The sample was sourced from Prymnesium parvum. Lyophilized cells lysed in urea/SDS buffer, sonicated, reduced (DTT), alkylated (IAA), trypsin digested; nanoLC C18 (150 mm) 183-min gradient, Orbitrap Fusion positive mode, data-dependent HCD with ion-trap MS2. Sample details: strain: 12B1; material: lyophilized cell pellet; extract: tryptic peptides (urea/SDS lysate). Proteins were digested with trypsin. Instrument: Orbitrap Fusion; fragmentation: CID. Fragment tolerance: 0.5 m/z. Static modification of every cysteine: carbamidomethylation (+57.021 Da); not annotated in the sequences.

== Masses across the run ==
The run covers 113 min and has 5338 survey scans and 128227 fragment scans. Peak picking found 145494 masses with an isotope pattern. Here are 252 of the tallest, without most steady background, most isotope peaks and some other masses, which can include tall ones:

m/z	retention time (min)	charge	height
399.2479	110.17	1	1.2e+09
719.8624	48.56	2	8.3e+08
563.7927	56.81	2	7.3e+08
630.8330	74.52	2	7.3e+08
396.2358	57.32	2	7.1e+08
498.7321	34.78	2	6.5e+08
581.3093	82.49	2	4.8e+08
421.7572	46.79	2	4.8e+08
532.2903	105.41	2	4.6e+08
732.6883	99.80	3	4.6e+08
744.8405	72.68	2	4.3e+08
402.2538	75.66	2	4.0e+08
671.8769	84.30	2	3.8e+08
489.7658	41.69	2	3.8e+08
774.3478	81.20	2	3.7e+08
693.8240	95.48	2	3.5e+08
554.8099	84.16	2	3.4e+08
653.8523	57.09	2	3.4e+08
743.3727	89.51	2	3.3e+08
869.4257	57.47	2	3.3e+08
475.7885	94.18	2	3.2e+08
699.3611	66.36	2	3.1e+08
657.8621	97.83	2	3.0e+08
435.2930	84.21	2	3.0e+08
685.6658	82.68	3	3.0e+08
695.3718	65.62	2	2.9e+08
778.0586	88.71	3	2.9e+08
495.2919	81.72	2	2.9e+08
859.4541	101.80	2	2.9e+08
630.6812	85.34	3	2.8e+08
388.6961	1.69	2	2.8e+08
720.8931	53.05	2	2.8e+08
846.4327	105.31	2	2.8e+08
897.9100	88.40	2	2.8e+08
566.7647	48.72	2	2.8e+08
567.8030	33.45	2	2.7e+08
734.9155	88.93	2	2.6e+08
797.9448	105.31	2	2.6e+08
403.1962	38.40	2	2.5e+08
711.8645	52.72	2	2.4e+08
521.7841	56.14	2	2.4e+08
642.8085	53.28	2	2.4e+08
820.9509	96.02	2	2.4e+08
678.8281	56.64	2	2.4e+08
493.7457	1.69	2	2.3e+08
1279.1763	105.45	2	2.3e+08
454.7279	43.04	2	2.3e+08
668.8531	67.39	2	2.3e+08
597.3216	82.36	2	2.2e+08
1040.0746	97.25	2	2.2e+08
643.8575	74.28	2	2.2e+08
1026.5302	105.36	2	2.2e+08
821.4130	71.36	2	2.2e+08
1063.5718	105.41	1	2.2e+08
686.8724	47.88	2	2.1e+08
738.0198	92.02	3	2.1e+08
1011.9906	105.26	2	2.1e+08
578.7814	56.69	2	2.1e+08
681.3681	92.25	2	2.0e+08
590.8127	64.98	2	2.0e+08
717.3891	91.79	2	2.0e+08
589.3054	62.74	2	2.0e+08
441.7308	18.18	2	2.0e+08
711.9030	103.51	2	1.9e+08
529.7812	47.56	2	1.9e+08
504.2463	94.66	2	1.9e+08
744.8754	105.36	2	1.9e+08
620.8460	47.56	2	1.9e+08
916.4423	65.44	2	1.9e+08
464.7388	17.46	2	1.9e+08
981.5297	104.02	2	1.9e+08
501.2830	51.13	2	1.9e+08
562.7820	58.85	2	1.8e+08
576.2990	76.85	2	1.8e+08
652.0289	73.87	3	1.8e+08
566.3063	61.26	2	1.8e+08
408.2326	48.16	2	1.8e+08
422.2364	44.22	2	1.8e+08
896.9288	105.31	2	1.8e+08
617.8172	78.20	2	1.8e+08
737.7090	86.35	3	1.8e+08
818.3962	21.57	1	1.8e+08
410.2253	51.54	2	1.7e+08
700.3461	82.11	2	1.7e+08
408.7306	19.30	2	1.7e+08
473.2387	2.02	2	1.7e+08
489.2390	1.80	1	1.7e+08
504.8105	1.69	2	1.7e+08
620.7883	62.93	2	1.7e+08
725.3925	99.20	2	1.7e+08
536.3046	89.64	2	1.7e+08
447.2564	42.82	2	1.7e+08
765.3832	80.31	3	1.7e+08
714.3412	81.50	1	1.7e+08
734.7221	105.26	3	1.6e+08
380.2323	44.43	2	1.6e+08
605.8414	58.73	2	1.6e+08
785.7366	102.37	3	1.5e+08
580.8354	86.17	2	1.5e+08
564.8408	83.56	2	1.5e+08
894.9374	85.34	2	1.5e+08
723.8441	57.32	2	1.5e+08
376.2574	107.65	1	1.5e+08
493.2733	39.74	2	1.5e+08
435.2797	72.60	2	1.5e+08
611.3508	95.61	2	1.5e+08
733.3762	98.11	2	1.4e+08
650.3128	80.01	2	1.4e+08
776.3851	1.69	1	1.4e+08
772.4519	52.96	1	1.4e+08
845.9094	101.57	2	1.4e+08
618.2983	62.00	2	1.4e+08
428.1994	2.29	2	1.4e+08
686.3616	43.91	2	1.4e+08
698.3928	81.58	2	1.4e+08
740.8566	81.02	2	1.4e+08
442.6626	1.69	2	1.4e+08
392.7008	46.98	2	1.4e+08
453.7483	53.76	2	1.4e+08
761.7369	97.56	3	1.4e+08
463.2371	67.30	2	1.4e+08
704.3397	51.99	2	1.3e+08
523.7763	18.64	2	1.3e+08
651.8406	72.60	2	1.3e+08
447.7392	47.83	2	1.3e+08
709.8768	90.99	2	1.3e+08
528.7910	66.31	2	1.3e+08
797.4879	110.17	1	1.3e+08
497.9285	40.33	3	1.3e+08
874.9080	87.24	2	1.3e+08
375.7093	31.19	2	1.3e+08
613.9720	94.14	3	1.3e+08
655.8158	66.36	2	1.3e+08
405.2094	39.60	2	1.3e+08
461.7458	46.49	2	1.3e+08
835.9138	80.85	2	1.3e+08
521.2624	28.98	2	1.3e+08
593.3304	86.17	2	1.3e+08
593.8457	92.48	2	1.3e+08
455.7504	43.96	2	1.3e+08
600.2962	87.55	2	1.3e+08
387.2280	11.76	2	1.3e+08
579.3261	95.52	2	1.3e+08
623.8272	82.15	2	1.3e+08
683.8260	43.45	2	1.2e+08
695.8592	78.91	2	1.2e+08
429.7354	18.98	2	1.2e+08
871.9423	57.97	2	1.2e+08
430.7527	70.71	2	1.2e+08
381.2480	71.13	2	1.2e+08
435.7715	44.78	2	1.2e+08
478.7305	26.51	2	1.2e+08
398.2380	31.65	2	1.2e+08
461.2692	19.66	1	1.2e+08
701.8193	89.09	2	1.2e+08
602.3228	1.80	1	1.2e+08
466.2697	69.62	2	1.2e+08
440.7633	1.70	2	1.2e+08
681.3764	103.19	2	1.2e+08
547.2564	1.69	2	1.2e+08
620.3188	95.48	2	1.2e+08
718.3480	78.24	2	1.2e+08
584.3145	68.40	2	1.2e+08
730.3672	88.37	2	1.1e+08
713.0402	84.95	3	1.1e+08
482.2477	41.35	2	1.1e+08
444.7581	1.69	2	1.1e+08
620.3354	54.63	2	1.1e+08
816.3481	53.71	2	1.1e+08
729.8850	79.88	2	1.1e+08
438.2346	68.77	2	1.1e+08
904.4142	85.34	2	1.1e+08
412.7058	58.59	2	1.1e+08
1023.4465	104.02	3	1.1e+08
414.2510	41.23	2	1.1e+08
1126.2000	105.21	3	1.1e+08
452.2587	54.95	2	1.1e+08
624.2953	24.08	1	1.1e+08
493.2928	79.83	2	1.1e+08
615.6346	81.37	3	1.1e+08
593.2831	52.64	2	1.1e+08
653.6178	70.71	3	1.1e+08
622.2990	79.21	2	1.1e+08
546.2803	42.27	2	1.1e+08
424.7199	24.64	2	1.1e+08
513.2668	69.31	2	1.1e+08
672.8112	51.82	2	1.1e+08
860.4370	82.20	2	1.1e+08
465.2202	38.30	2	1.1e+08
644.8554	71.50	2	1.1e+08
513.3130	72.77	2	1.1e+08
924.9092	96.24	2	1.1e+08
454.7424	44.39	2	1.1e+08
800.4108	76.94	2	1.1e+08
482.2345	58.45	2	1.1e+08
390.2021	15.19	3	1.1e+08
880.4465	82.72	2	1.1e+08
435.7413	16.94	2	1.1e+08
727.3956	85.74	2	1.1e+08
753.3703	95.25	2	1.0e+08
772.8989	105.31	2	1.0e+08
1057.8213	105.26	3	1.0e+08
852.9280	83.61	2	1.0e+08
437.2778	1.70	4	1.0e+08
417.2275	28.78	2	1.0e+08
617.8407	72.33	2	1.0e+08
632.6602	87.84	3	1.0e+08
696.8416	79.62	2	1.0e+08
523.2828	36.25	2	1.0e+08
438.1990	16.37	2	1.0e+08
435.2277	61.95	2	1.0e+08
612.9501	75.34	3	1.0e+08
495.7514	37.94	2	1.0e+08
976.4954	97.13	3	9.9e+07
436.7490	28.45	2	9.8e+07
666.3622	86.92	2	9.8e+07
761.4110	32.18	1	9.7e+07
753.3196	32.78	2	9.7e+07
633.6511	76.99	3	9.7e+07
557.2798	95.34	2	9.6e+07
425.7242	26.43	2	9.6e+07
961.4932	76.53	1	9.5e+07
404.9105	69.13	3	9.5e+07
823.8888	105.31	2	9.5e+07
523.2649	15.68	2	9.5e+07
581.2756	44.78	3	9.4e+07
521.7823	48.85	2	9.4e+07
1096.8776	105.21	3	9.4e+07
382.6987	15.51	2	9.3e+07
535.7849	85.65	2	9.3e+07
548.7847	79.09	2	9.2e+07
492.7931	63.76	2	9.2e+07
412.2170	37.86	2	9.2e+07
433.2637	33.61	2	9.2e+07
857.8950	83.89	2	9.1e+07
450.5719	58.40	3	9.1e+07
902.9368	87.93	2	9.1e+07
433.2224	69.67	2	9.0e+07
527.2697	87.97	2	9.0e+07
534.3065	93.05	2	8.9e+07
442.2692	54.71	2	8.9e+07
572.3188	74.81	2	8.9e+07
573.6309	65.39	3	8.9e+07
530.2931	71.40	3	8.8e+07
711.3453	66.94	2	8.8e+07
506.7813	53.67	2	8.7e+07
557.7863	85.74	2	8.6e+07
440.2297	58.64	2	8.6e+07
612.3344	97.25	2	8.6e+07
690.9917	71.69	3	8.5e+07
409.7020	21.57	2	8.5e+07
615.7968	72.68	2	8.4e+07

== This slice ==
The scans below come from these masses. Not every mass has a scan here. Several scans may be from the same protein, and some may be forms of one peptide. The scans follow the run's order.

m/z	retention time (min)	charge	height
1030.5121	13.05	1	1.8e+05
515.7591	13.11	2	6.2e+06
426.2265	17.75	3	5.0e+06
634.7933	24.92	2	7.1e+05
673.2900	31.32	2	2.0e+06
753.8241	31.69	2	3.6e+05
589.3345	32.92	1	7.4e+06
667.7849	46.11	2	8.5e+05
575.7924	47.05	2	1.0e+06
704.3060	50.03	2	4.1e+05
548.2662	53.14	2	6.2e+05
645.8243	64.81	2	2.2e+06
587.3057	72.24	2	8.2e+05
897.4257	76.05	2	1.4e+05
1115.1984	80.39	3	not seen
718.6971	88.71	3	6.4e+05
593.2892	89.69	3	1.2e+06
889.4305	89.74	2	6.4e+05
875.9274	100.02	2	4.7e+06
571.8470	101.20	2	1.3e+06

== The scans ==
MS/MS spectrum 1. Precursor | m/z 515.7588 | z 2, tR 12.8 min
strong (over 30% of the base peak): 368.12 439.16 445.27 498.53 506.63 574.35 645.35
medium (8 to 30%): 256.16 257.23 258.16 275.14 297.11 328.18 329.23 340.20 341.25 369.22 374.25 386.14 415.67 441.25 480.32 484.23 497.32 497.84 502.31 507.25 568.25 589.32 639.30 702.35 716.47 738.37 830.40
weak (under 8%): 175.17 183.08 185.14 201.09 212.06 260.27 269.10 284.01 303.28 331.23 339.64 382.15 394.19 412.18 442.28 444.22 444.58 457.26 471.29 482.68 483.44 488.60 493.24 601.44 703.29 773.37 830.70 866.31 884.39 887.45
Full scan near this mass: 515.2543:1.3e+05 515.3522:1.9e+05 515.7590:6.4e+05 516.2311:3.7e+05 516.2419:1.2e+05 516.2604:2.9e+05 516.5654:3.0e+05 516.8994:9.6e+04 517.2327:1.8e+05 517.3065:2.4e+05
Sequences that fit: {"EAGGAAEAVQK": "very high"}
Source protein: RRM domain-containing protein (AB1Y20_011505, A0AB34IIF3)
Ion assignments:
b2-H2O: 183.08
b2: 201.09
b3 or y2-NH3: 258.16
y2: 275.14
b4-H2O: 297.11
b5-H2O: 368.12
b5-H2O isotope: 369.22
y3: 374.25
b5: 386.14
y9++: 415.67
b6-H2O: 439.16
y4: 445.27
b6: 457.26
prec-H2O++: 506.63
b7-H2O: 568.25
y5: 574.35
b8-H2O: 639.30
y6: 645.35
y7: 716.47
b9-H2O: 738.37
y8: 773.37
y9: 830.40
b10-H2O: 866.31

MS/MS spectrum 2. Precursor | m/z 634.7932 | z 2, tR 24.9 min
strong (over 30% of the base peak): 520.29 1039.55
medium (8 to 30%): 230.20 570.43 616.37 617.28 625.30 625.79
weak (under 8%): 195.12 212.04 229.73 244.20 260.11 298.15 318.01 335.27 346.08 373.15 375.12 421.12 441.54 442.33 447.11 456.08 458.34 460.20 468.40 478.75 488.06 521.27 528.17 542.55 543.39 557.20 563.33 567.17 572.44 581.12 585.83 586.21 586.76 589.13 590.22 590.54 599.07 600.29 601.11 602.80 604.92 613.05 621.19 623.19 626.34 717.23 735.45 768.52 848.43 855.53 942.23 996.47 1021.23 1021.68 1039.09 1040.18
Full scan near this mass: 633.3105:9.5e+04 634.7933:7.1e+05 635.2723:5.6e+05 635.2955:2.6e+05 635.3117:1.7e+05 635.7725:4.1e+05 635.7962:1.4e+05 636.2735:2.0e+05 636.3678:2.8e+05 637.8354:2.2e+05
Sequences that fit: {"TQPSSFSSGASGR": "very high"}
Source protein: HECT-type E3 ubiquitin transferase (AB1Y20_007617, A0AB34IW00)
Ion assignments:
b2-H2O: 212.04
b2: 230.20
y11++: 520.29
y7: 621.19
prec-H2O++: 625.79
b7: 735.45
y8: 768.52
y9: 855.53
y11: 1039.55

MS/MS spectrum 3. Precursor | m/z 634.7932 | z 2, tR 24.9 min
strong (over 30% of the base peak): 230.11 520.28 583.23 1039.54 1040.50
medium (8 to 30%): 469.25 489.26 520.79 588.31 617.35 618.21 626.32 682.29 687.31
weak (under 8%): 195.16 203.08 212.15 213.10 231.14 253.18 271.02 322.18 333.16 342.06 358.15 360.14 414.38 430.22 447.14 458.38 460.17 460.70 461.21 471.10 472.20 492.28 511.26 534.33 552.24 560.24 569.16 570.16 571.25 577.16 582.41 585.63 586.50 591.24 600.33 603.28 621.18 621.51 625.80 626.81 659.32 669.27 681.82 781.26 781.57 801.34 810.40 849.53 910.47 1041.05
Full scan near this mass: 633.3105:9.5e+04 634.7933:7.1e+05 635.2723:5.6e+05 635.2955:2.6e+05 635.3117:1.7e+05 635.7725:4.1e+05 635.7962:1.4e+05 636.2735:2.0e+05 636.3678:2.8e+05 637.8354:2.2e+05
Same precursor as scan 2 and at about the same time. Recurring here: that scan's b2, y7, y11 and y11++.
Sequences that fit: {"TQPSSFSSGASGR": "very high"}
Source protein: HECT-type E3 ubiquitin transferase (AB1Y20_007617, A0AB34IW00)
Ion assignments:
b2-H2O: 212.15
b2-NH3: 213.10
b2: 230.11
b4: 414.38
y5-NH3: 430.22
y5: 447.14
y11++: 520.28
y6: 534.33
y7-H2O: 603.28
y7: 621.18
y11: 1039.54
y11 isotope: 1040.50

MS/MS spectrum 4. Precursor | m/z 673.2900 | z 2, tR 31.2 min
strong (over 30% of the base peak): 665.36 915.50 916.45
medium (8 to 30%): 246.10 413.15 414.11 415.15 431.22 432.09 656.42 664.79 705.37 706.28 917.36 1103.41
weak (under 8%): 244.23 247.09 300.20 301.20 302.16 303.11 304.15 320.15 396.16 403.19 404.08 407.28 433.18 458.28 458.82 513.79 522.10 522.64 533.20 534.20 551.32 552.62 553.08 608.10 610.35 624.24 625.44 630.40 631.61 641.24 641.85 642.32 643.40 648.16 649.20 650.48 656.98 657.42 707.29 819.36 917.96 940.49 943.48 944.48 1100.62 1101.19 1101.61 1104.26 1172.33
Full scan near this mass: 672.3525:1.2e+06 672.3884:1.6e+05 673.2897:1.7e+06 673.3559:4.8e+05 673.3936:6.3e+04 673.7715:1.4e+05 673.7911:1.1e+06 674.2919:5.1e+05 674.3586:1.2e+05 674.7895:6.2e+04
Sequences that fit: {"MNGQPLGDENDR": "very high"}
Source protein: RRM domain-containing protein (AB1Y20_011505, A0AB34IIF3)
Ion assignments:
b2: 246.10
b3: 303.11
a4: 403.19
b4-H2O: 413.15
b4-NH3: 414.11
b4: 431.22
y8++: 458.28
y4: 533.20
b6-NH3: 624.24
b6: 641.24
y5: 648.16
y6: 705.37
y8: 915.50
y10: 1100.62

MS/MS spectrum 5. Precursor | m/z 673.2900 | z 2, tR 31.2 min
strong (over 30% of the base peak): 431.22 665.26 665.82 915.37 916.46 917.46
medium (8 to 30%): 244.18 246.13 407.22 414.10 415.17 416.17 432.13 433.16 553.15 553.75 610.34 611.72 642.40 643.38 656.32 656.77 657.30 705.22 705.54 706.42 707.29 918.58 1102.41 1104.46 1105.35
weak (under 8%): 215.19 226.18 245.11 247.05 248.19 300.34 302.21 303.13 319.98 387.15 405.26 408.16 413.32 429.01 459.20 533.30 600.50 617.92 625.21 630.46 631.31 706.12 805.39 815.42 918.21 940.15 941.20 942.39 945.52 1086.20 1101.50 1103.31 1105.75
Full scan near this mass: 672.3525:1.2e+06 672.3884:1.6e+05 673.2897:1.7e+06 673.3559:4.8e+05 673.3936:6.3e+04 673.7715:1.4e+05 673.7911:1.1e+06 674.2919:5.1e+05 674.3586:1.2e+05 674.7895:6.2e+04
The same precursor as scan 4 and at about the same time. Shared peaks include that scan's b2, b3, b4, y4, y6 and y8.
Sequences that fit: {"MNGQPLGDENDR": "very high"}
Source protein: RRM domain-containing protein (AB1Y20_011505, A0AB34IIF3)
Ion assignments:
b2: 246.13
b3: 303.13
y3-NH3: 387.15
b4-H2O: 413.32
b4-NH3: 414.10
b4: 431.22
y4: 533.30
prec-NH3++: 665.26
y6: 705.22
y8: 915.37

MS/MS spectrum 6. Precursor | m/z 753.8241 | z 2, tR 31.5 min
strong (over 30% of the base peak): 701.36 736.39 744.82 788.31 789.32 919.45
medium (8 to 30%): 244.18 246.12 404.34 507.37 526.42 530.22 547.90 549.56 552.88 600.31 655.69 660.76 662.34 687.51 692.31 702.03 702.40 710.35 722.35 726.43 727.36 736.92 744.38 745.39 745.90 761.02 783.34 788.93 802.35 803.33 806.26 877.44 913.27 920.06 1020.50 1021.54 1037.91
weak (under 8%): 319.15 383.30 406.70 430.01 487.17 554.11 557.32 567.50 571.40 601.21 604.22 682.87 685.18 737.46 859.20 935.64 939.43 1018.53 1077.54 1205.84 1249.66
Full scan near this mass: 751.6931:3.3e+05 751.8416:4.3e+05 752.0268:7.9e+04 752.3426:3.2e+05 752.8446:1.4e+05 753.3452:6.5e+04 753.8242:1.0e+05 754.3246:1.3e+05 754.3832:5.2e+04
Sequences that fit: {"QEDGGTMSPSEAAAR": "very high"}
Source protein: HECT-type E3 ubiquitin transferase (AB1Y20_007617, A0AB34IW00)
Ion assignments:
y2: 246.12
b4: 430.01
b5: 487.17
b6-NH3: 571.40
y6: 604.22
y7: 701.36
prec-H2O++: 744.82
y8: 788.31
b8: 806.26
y9: 919.45
y10: 1020.50
y11: 1077.54
y13: 1249.66

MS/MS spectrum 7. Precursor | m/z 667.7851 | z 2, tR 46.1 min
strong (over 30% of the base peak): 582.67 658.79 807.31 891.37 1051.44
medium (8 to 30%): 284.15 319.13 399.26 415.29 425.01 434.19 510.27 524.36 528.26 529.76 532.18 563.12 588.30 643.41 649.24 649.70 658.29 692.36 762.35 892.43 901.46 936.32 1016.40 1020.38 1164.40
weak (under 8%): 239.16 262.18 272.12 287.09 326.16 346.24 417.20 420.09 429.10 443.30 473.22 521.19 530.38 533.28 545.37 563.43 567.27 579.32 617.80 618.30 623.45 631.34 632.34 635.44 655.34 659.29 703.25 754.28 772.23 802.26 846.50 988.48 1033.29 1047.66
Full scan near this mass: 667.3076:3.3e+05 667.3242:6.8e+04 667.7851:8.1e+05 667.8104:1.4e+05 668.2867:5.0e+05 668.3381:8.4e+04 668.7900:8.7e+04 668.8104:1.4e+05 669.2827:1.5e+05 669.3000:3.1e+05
Sequences that fit: {"GLIDEDEEDGSR": "very high"}
Source protein: UDP-galactose transporter (AB1Y20_021720, A0AB34JMD2)
Ion assignments:
y2: 262.18
b3: 284.15
y3: 319.13
b4: 399.26
y4-NH3: 417.20
y4: 434.19
b5-H2O: 510.27
b5: 528.26
y5: 563.12
y10++: 582.67
b6: 643.41
prec-H2O++: 658.79
y6: 692.36
b7-H2O: 754.28
b7: 772.23
y7: 807.31
b8: 901.46
y8: 936.32
a9: 988.48
b9: 1016.40
y9-H2O: 1033.29
y9: 1051.44
y10: 1164.40

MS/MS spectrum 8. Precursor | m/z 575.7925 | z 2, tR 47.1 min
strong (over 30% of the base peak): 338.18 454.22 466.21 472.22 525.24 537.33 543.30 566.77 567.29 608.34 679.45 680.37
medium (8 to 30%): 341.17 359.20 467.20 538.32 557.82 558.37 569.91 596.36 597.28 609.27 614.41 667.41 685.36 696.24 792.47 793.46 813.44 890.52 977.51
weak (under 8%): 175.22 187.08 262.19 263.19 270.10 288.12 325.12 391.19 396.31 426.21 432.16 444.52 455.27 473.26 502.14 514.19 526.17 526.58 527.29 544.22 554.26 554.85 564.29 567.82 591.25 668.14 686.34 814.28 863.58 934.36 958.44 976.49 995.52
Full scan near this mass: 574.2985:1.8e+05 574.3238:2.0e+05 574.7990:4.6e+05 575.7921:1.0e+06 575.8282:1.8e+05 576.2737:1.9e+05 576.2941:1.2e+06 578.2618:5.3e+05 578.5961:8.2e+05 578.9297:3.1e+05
Sequences that fit: {"ESAALAAAQYR": "very high"}
Source protein: Vesicle-fusing ATPase (AB1Y20_010555, A0AB34IRU6)
Ion assignments:
y1: 175.22
b3-H2O: 270.10
b3: 288.12
y2: 338.18
b4-H2O: 341.17
b4: 359.20
b5-H2O: 454.22
b5-H2O isotope: 455.27
y3: 466.21
y3 isotope: 467.20
b5: 472.22
b5 isotope: 473.26
b6-H2O: 525.24
b6-H2O isotope: 526.17
y4: 537.33
y4 isotope: 538.32
b6: 543.30
b6 isotope: 544.22
prec-H2O++: 566.77
y5-NH3: 591.25
b7-H2O: 596.36
b7-H2O isotope: 597.28
y5: 608.34
y5 isotope: 609.27
b7: 614.41
b8-H2O: 667.41
y6: 679.45
y6 isotope: 680.37
b8: 685.36
b8 isotope: 686.34
y7: 792.47
y7 isotope: 793.46
b9: 813.44
b9 isotope: 814.28
y8: 863.58
b10-H2O: 958.44
b10: 976.49

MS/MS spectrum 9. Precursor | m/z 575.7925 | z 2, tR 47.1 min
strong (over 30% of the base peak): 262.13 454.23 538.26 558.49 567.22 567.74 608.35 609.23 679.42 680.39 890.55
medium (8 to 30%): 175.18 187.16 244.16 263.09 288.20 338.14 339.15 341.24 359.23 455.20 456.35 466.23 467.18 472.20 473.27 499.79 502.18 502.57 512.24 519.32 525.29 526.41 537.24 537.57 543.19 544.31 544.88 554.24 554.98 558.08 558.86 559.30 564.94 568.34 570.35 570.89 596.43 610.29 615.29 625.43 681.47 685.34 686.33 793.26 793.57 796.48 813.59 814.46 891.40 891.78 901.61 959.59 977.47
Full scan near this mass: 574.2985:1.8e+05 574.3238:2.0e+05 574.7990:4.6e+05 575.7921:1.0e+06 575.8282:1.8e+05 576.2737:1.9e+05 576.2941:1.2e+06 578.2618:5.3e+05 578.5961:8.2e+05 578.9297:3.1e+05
The same precursor as scan 8 and at about the same time. Shared peaks include that scan's b6, b8, y1, y2, y3, y4, y5 and y6.
Sequences that fit: {"ESAALAAAQYR": "very high"}
Source protein: Vesicle-fusing ATPase (AB1Y20_010555, A0AB34IRU6)
Ion assignments:
y1: 175.18
b3: 288.20
y2: 338.14
b4: 359.23
b5-H2O: 454.23
y3: 466.23
b5: 472.20
b6-H2O: 525.29
b6-H2O isotope: 526.41
y4: 537.24
b6: 543.19
prec-H2O++: 567.22
prec-NH3++: 567.74
y5: 608.35
y6: 679.42
b8: 685.34

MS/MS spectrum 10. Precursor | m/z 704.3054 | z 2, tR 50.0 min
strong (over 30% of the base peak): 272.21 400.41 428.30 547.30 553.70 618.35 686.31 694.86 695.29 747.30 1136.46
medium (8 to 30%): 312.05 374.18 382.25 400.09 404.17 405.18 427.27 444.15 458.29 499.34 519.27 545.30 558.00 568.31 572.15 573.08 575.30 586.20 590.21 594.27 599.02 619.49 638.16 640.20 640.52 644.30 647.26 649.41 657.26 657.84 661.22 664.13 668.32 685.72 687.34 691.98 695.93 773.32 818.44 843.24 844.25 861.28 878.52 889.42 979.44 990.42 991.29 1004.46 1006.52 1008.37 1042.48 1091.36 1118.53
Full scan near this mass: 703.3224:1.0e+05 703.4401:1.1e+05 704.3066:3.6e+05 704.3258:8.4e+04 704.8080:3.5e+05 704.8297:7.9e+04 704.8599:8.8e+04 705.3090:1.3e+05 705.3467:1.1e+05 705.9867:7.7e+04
Sequences that fit: {"NSDSDAAEAFQPR": "very high"}
Source protein: Vesicle-fusing ATPase (AB1Y20_010555, A0AB34IRU6)
Ion assignments:
y2: 272.21
y6++: 374.18
y3-H2O: 382.25
y3: 400.41
b4: 404.17
b5: 519.27
y4: 547.30
b6-H2O: 572.15
b6: 590.21
y5: 618.35
y5 isotope: 619.49
b7-NH3: 644.30
y12++: 647.26
b7: 661.22
prec-H2O++: 695.29
y6: 747.30
b8-NH3: 773.32
y7: 818.44
b9-H2O: 843.24
b9: 861.28
y8: 889.42
b10-H2O: 990.42
b10-H2O isotope: 991.29
y9: 1004.46
b10: 1008.37
b11-H2O: 1118.53
b11: 1136.46

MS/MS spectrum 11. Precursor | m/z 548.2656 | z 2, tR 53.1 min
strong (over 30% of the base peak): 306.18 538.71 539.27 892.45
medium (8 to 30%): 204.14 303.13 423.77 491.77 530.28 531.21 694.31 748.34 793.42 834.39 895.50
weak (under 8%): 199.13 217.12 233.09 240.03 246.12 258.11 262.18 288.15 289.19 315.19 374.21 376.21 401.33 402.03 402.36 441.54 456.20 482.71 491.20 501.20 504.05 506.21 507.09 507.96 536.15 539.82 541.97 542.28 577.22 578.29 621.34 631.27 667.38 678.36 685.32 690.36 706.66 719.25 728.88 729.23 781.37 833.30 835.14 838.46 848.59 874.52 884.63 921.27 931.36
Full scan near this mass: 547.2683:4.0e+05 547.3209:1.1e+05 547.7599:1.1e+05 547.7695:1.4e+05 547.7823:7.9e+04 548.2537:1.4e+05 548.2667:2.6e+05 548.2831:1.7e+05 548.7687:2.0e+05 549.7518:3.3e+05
Sequences that fit: {"(+42.01)-ASGGSYEVVGK": "very high"}
Source protein: UDP-galactose transporter (AB1Y20_021720, A0AB34JMD2)
Ion assignments:
y2: 204.14
b3-H2O: 240.03
b3: 258.11
y3: 303.13
b4: 315.19
y10++: 491.77
prec-H2O++: 539.27
b7 or y6: 694.31
y7: 781.37
b8: 793.42
y8: 838.46
b9-H2O: 874.52
b9: 892.45
y9: 895.50
b10-H2O: 931.36

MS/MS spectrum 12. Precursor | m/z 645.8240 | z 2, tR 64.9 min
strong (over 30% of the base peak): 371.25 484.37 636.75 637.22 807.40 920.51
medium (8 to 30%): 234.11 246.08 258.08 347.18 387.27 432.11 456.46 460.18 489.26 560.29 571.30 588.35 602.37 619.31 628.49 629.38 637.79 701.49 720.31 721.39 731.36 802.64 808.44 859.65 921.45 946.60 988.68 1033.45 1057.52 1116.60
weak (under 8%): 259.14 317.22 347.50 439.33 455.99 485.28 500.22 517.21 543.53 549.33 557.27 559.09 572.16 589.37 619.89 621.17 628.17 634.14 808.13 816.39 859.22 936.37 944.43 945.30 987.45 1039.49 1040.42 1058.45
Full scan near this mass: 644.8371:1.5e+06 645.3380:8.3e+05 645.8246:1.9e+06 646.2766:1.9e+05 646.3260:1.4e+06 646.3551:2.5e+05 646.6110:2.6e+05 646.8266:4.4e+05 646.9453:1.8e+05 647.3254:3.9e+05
Sequences that fit: {"SGLLLSCAGDAAR": "very high"}
Source protein: Late endosomal/lysosomal adaptor and MAPK and MTOR activator 5 (AB1Y20_016271, A0AB34IES5)
Ion assignments:
y2: 246.08
b3: 258.08
y3: 317.22
b4: 371.25
y4: 432.11
b5: 484.37
b5 isotope: 485.28
y5: 489.26
y10++: 517.21
y6: 560.29
b6: 571.30
y12++: 602.37
prec-H2O++: 637.22
y7: 720.31
y7 isotope: 721.39
b7: 731.36
y8: 807.40
y9: 920.51
y9 isotope: 921.45
y10: 1033.45
b12: 1116.60

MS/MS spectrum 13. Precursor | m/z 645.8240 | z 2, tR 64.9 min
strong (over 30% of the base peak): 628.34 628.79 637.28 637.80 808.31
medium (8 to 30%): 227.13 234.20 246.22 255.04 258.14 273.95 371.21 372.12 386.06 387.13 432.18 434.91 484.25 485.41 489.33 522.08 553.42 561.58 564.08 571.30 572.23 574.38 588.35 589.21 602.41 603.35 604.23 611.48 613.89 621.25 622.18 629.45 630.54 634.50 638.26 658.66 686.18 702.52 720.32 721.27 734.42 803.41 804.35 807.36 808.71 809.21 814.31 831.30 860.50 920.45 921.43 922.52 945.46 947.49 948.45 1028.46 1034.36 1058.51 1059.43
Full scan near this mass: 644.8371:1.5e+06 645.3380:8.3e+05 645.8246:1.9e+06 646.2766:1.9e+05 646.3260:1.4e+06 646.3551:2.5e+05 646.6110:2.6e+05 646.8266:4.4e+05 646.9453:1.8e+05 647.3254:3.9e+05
Same precursor as scan 12 and at about the same time. Recurring here: scan 12's b6, y2, y4, y5, y7, y8, y9 and y12++.
Sequences that fit: {"SGLLLSCAGDAAR": "very high"}
Source protein: Late endosomal/lysosomal adaptor and MAPK and MTOR activator 5 (AB1Y20_016271, A0AB34IES5)
Ion assignments:
y2: 246.22
b3: 258.14
b4: 371.21
y4: 432.18
b5: 484.25
y5: 489.33
b6-H2O: 553.42
b6: 571.30
y12++: 602.41
prec-NH3++: 637.80
y7: 720.32
y8: 807.36
y9: 920.45

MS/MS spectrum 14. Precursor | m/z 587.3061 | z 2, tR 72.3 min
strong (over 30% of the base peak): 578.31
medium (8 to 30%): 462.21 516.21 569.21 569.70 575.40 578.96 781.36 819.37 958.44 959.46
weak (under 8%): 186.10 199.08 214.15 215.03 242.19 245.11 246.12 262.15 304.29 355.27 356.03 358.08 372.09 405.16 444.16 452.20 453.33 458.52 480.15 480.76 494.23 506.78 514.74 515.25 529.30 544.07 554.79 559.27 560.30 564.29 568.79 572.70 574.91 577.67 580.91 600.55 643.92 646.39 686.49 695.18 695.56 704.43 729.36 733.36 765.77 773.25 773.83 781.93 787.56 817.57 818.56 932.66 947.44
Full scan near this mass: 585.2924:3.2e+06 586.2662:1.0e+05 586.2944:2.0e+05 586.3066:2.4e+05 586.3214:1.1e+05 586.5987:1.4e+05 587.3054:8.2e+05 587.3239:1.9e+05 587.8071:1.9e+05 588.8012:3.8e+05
Sequences that fit: {"QLLDELGTER": "very high"}
Source protein: Vesicle-fusing ATPase (AB1Y20_010555, A0AB34IRU6)
Ion assignments:
a2: 214.15
b2: 242.19
y2: 304.29
b3: 355.27
y3: 405.16
b4-H2O: 452.20
b4-NH3: 453.33
y4: 462.21
y5: 575.40
prec-H2O++: 578.31
y6: 704.43
y7: 819.37

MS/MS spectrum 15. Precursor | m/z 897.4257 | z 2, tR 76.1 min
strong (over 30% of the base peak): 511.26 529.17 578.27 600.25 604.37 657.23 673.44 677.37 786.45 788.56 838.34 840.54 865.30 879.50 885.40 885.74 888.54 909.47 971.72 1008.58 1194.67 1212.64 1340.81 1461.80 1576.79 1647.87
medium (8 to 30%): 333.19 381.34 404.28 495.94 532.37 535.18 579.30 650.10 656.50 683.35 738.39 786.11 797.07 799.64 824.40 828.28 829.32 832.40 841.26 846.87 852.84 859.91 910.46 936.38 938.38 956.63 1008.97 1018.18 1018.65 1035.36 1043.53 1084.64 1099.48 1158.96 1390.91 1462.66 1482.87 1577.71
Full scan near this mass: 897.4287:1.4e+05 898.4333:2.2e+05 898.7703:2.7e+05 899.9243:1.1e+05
Sequences that fit: {"AAVSEAADAVASM(+15.99)TVADAK": "very high"}
Source protein: RRM domain-containing protein (AB1Y20_011505, A0AB34IIF3)
Ion assignments:
y3: 333.19
y4: 404.28
y10-H2O++: 495.94
b6-H2O: 511.26
b7: 600.25
y6: 604.37
b9: 786.45
y8: 838.34
b10: 885.40
prec-H2O++: 888.54
y9: 909.47
y9 isotope: 910.46
b11: 956.63
y10: 1008.58
b12: 1043.53
y12: 1194.67
b16: 1461.80
b16 isotope: 1462.66
b17: 1576.79
b17 isotope: 1577.71
b18: 1647.87

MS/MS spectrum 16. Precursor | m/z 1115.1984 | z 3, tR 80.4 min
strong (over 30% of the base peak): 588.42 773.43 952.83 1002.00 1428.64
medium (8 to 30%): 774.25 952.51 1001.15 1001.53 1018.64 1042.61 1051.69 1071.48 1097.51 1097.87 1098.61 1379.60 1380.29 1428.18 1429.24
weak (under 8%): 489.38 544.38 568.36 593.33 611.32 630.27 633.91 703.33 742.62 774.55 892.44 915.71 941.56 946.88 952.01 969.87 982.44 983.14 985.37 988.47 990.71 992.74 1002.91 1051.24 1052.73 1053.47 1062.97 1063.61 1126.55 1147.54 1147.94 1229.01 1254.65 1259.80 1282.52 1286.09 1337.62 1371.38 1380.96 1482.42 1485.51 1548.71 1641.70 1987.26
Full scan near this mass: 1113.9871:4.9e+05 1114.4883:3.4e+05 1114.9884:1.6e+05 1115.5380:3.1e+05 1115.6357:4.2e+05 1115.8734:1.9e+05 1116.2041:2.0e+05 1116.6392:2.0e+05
Sequences that fit: {"TSWNPPPGTTQAAAPAPQQSTRPLDPGWEER": "high"}
Source protein: HECT-type E3 ubiquitin transferase (AB1Y20_007617, A0AB34IW00)
Ion assignments:
b4: 489.38
b5-H2O: 568.36
y6: 773.43
y6 isotope: 774.25
y27+++: 952.83
y17++: 982.44
y8: 1001.53
y19++: 1053.47
y9: 1098.61
y10: 1254.65
b25++: 1286.09
y11-H2O: 1337.62
y26++: 1379.60
y27++: 1428.64
y28++: 1485.51
b16: 1548.71

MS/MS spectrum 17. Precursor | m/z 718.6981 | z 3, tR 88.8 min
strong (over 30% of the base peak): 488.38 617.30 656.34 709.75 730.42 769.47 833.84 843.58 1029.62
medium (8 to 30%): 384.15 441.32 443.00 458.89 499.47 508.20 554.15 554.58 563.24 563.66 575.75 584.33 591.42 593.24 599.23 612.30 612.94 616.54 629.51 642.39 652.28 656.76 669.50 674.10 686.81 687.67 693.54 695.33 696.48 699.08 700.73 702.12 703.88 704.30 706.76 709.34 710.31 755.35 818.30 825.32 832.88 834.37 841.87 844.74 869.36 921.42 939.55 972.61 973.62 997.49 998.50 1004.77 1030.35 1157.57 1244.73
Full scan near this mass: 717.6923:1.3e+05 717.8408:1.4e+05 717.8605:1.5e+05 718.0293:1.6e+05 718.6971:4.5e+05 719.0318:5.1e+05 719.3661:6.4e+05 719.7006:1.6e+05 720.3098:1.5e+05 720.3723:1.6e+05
Sequences that fit: {"YPSHAEALQQGELLEPLMK": "very high"}
Source protein: HECT-type E3 ubiquitin transferase (AB1Y20_007617, A0AB34IW00)
Ion assignments:
y4: 488.38
b9++: 499.47
b10++: 563.24
y5: 617.30
b12++: 656.34
y6: 730.42
b14++: 769.47
b15++: 833.84
y7: 843.58
y7 isotope: 844.74
b8: 869.36
y8: 972.61
y8 isotope: 973.62
b9: 997.49
b18++: 1004.77
y9: 1029.62
y10: 1157.57

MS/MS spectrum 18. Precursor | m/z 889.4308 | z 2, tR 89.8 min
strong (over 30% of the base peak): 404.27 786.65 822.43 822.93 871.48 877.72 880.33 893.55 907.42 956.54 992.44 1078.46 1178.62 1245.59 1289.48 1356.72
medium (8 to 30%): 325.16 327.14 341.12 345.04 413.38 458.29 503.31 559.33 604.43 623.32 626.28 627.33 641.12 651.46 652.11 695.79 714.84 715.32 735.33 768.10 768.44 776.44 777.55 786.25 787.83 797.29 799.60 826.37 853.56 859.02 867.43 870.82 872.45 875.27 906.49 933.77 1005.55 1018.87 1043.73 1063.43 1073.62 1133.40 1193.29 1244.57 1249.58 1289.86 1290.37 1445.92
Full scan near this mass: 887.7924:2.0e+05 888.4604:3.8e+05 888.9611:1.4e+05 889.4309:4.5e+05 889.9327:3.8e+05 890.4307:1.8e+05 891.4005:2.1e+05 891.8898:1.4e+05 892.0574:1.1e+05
Relative to scan 15, this peptide measures about 15.99 Da lighter. The peaks in common include that scan's b9, b11, b12, y4 and y6. Moved by the same mass: scan 15's b16 to 1445.92, y8 to 822.43, y9 to 893.55, y10 to 992.44, y12 to 1178.62.
Sequences that fit: {"AAVSEAADAVASMTVADAK": "very high"}
Source protein: RRM domain-containing protein (AB1Y20_011505, A0AB34IIF3)
Ion assignments:
y4: 404.27
b5: 458.29
y5: 503.31
y6: 604.43
b8: 715.32
y7: 735.33
b9-H2O: 768.44
b9: 786.25
y8: 822.43
b10-H2O: 867.43
prec-H2O++: 880.33
y9: 893.55
b11: 956.54
y10: 992.44
b12: 1043.73
y11: 1063.43
y12: 1178.62
y13: 1249.58
b15-H2O: 1356.72
b16: 1445.92

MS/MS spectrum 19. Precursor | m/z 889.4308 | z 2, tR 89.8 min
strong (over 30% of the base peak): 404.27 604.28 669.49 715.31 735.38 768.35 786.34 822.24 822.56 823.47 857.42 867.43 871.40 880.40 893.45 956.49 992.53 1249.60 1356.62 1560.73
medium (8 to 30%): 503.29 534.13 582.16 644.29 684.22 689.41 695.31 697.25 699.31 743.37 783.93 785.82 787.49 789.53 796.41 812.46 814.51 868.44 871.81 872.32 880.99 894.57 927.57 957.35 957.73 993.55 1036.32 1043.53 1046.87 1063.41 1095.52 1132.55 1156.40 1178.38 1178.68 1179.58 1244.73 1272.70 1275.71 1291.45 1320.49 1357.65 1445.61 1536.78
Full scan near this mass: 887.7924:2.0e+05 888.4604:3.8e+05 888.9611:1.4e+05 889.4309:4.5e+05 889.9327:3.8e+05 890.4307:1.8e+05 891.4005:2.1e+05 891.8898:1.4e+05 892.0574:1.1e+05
The same precursor as scan 18 and at about the same time. Recurring here: scan 18's y6, y7, y8, y9, y10, y11, y12 and y13.
Sequences that fit: {"AAVSEAADAVASMTVADAK": "very high"}
Source protein: RRM domain-containing protein (AB1Y20_011505, A0AB34IIF3)
Ion assignments:
y4: 404.27
y5: 503.29
y6: 604.28
b8-H2O: 697.25
b8: 715.31
y7: 735.38
b9-H2O: 768.35
b9: 786.34
b9 isotope: 787.49
y8: 822.56
b10-H2O: 867.43
b10-H2O isotope: 868.44
prec-H2O++: 880.40
y9: 893.45
y9 isotope: 894.57
b11: 956.49
b11 isotope: 957.35
y10: 992.53
y10 isotope: 993.55
b12: 1043.53
y11: 1063.41
y12: 1178.68
y13: 1249.60
b14: 1275.71
b15-H2O: 1356.62
b15-H2O isotope: 1357.65
b16: 1445.61
y16: 1536.78
b17: 1560.73

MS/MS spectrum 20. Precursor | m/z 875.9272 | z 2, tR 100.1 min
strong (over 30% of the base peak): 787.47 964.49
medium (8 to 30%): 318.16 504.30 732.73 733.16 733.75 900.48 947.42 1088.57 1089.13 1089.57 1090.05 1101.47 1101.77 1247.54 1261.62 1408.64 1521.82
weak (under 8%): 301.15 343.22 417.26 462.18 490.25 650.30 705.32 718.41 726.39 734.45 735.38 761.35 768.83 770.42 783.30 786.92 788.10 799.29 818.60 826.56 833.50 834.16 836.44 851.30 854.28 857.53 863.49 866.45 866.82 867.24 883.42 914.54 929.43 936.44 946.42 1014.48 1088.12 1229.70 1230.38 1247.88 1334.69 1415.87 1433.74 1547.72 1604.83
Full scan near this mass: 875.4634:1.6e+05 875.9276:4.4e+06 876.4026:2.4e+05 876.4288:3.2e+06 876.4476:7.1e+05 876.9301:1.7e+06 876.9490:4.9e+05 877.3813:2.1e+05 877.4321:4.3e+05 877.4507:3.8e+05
Sequences that fit: {"TQLFCSNLPWSVNGK": "very high"}
Source protein: RRM domain-containing protein (AB1Y20_011505, A0AB34IIF3)
Ion assignments:
y3-NH3: 301.15
y3: 318.16
b3: 343.22
y4: 417.26
b4: 490.25
y5: 504.30
b5: 650.30
y13++: 761.35
y7-NH3: 770.42
y7: 787.47
b7-H2O: 833.50
b7: 851.30
y8-NH3: 883.42
y8: 900.48
a8: 936.44
b8-H2O: 946.42
b8-NH3: 947.42
b8: 964.49
y9: 1014.48
y10: 1101.47
b10-H2O: 1229.70
b10: 1247.54
y11: 1261.62
b11: 1334.69
y12: 1408.64
b12: 1433.74
y13: 1521.82
b13: 1547.72
b14: 1604.83

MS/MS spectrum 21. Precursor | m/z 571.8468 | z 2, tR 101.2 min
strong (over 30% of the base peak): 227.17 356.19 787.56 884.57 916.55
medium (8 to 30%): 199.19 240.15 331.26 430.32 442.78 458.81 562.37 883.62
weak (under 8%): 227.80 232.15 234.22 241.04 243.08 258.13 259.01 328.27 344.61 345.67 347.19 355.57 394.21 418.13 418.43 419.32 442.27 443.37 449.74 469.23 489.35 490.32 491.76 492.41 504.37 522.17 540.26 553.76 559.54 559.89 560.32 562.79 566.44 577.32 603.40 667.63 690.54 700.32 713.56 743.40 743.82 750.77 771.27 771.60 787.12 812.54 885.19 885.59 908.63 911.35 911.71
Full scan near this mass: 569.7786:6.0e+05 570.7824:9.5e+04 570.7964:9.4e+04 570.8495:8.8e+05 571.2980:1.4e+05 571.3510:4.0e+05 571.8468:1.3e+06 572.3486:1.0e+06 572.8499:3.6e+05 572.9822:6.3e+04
Sequences that fit: {"LLEPLFVVGR": "very high"}
Source protein: Uncharacterized protein (AB1Y20_023414, A0AB34JEE7)
Ion assignments:
a2: 199.19
b2: 227.17
y2: 232.15
a3: 328.27
y3: 331.26
b3: 356.19
y4: 430.32
y8++: 458.81
y5: 577.32
y6: 690.54
b6: 713.56
y7: 787.56
b7: 812.54
a8: 883.62
b8: 911.71
y8: 916.55

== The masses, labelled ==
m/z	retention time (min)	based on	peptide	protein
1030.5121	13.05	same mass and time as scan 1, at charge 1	EAGGAAEAVQK	RRM domain-containing protein (A0AB34IIF3)
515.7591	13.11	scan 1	EAGGAAEAVQK	RRM domain-containing protein (A0AB34IIF3)
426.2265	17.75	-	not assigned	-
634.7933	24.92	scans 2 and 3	TQPSSFSSGASGR	HECT-type E3 ubiquitin transferase (A0AB34IW00)
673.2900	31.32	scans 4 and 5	MNGQPLGDENDR	RRM domain-containing protein (A0AB34IIF3)
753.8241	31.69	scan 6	QEDGGTMSPSEAAAR	HECT-type E3 ubiquitin transferase (A0AB34IW00)
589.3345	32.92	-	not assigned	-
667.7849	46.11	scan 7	GLIDEDEEDGSR	UDP-galactose transporter (A0AB34JMD2)
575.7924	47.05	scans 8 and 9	ESAALAAAQYR	Vesicle-fusing ATPase (A0AB34IRU6)
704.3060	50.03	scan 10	NSDSDAAEAFQPR	Vesicle-fusing ATPase (A0AB34IRU6)
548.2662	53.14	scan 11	(+42.01)-ASGGSYEVVGK	UDP-galactose transporter (A0AB34JMD2)
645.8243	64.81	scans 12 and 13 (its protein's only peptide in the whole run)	SGLLLSCAGDAAR	Late endosomal/lysosomal adaptor and MAPK and MTOR activator 5 (A0AB34IES5) (rests on one peptide)
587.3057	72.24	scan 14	QLLDELGTER	Vesicle-fusing ATPase (A0AB34IRU6)
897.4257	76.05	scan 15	AAVSEAADAVASM(+15.99)TVADAK	RRM domain-containing protein (A0AB34IIF3)
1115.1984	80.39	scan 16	TSWNPPPGTTQAAAPAPQQSTRPLDPGWEER	HECT-type E3 ubiquitin transferase (A0AB34IW00)
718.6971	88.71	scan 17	YPSHAEALQQGELLEPLMK	HECT-type E3 ubiquitin transferase (A0AB34IW00)
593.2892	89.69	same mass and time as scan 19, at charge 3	AAVSEAADAVASMTVADAK	RRM domain-containing protein (A0AB34IIF3)
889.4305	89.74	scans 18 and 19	AAVSEAADAVASMTVADAK	RRM domain-containing protein (A0AB34IIF3)
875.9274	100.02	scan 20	TQLFCSNLPWSVNGK	RRM domain-containing protein (A0AB34IIF3)
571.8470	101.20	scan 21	LLEPLFVVGR	Uncharacterized protein (A0AB34JEE7)

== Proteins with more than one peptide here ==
- Scans 1, 4, 5, 15, 18, 19 and 20: 4 peptides of RRM domain-containing protein (AB1Y20_011505, A0AB34IIF3). These scans cover residues 18-32, 66-88 and 182-200 of its 211 residues.
- Scans 2, 3, 6, 16 and 17: 4 peptides of HECT-type E3 ubiquitin transferase (AB1Y20_007617, A0AB34IW00). These scans cover residues 30-60, 104-116, 308-326 and 1050-1064 of its 1713 residues.
- Scans 7 and 11: 2 peptides of UDP-galactose transporter (AB1Y20_021720, A0AB34JMD2). These scans cover residues 2-12 and 22-33 of its 370 residues.
- Scans 8, 9, 10 and 14: 3 peptides of Vesicle-fusing ATPase (AB1Y20_010555, A0AB34IRU6). These scans cover residues 39-51, 222-232 and 269-278 of its 557 residues.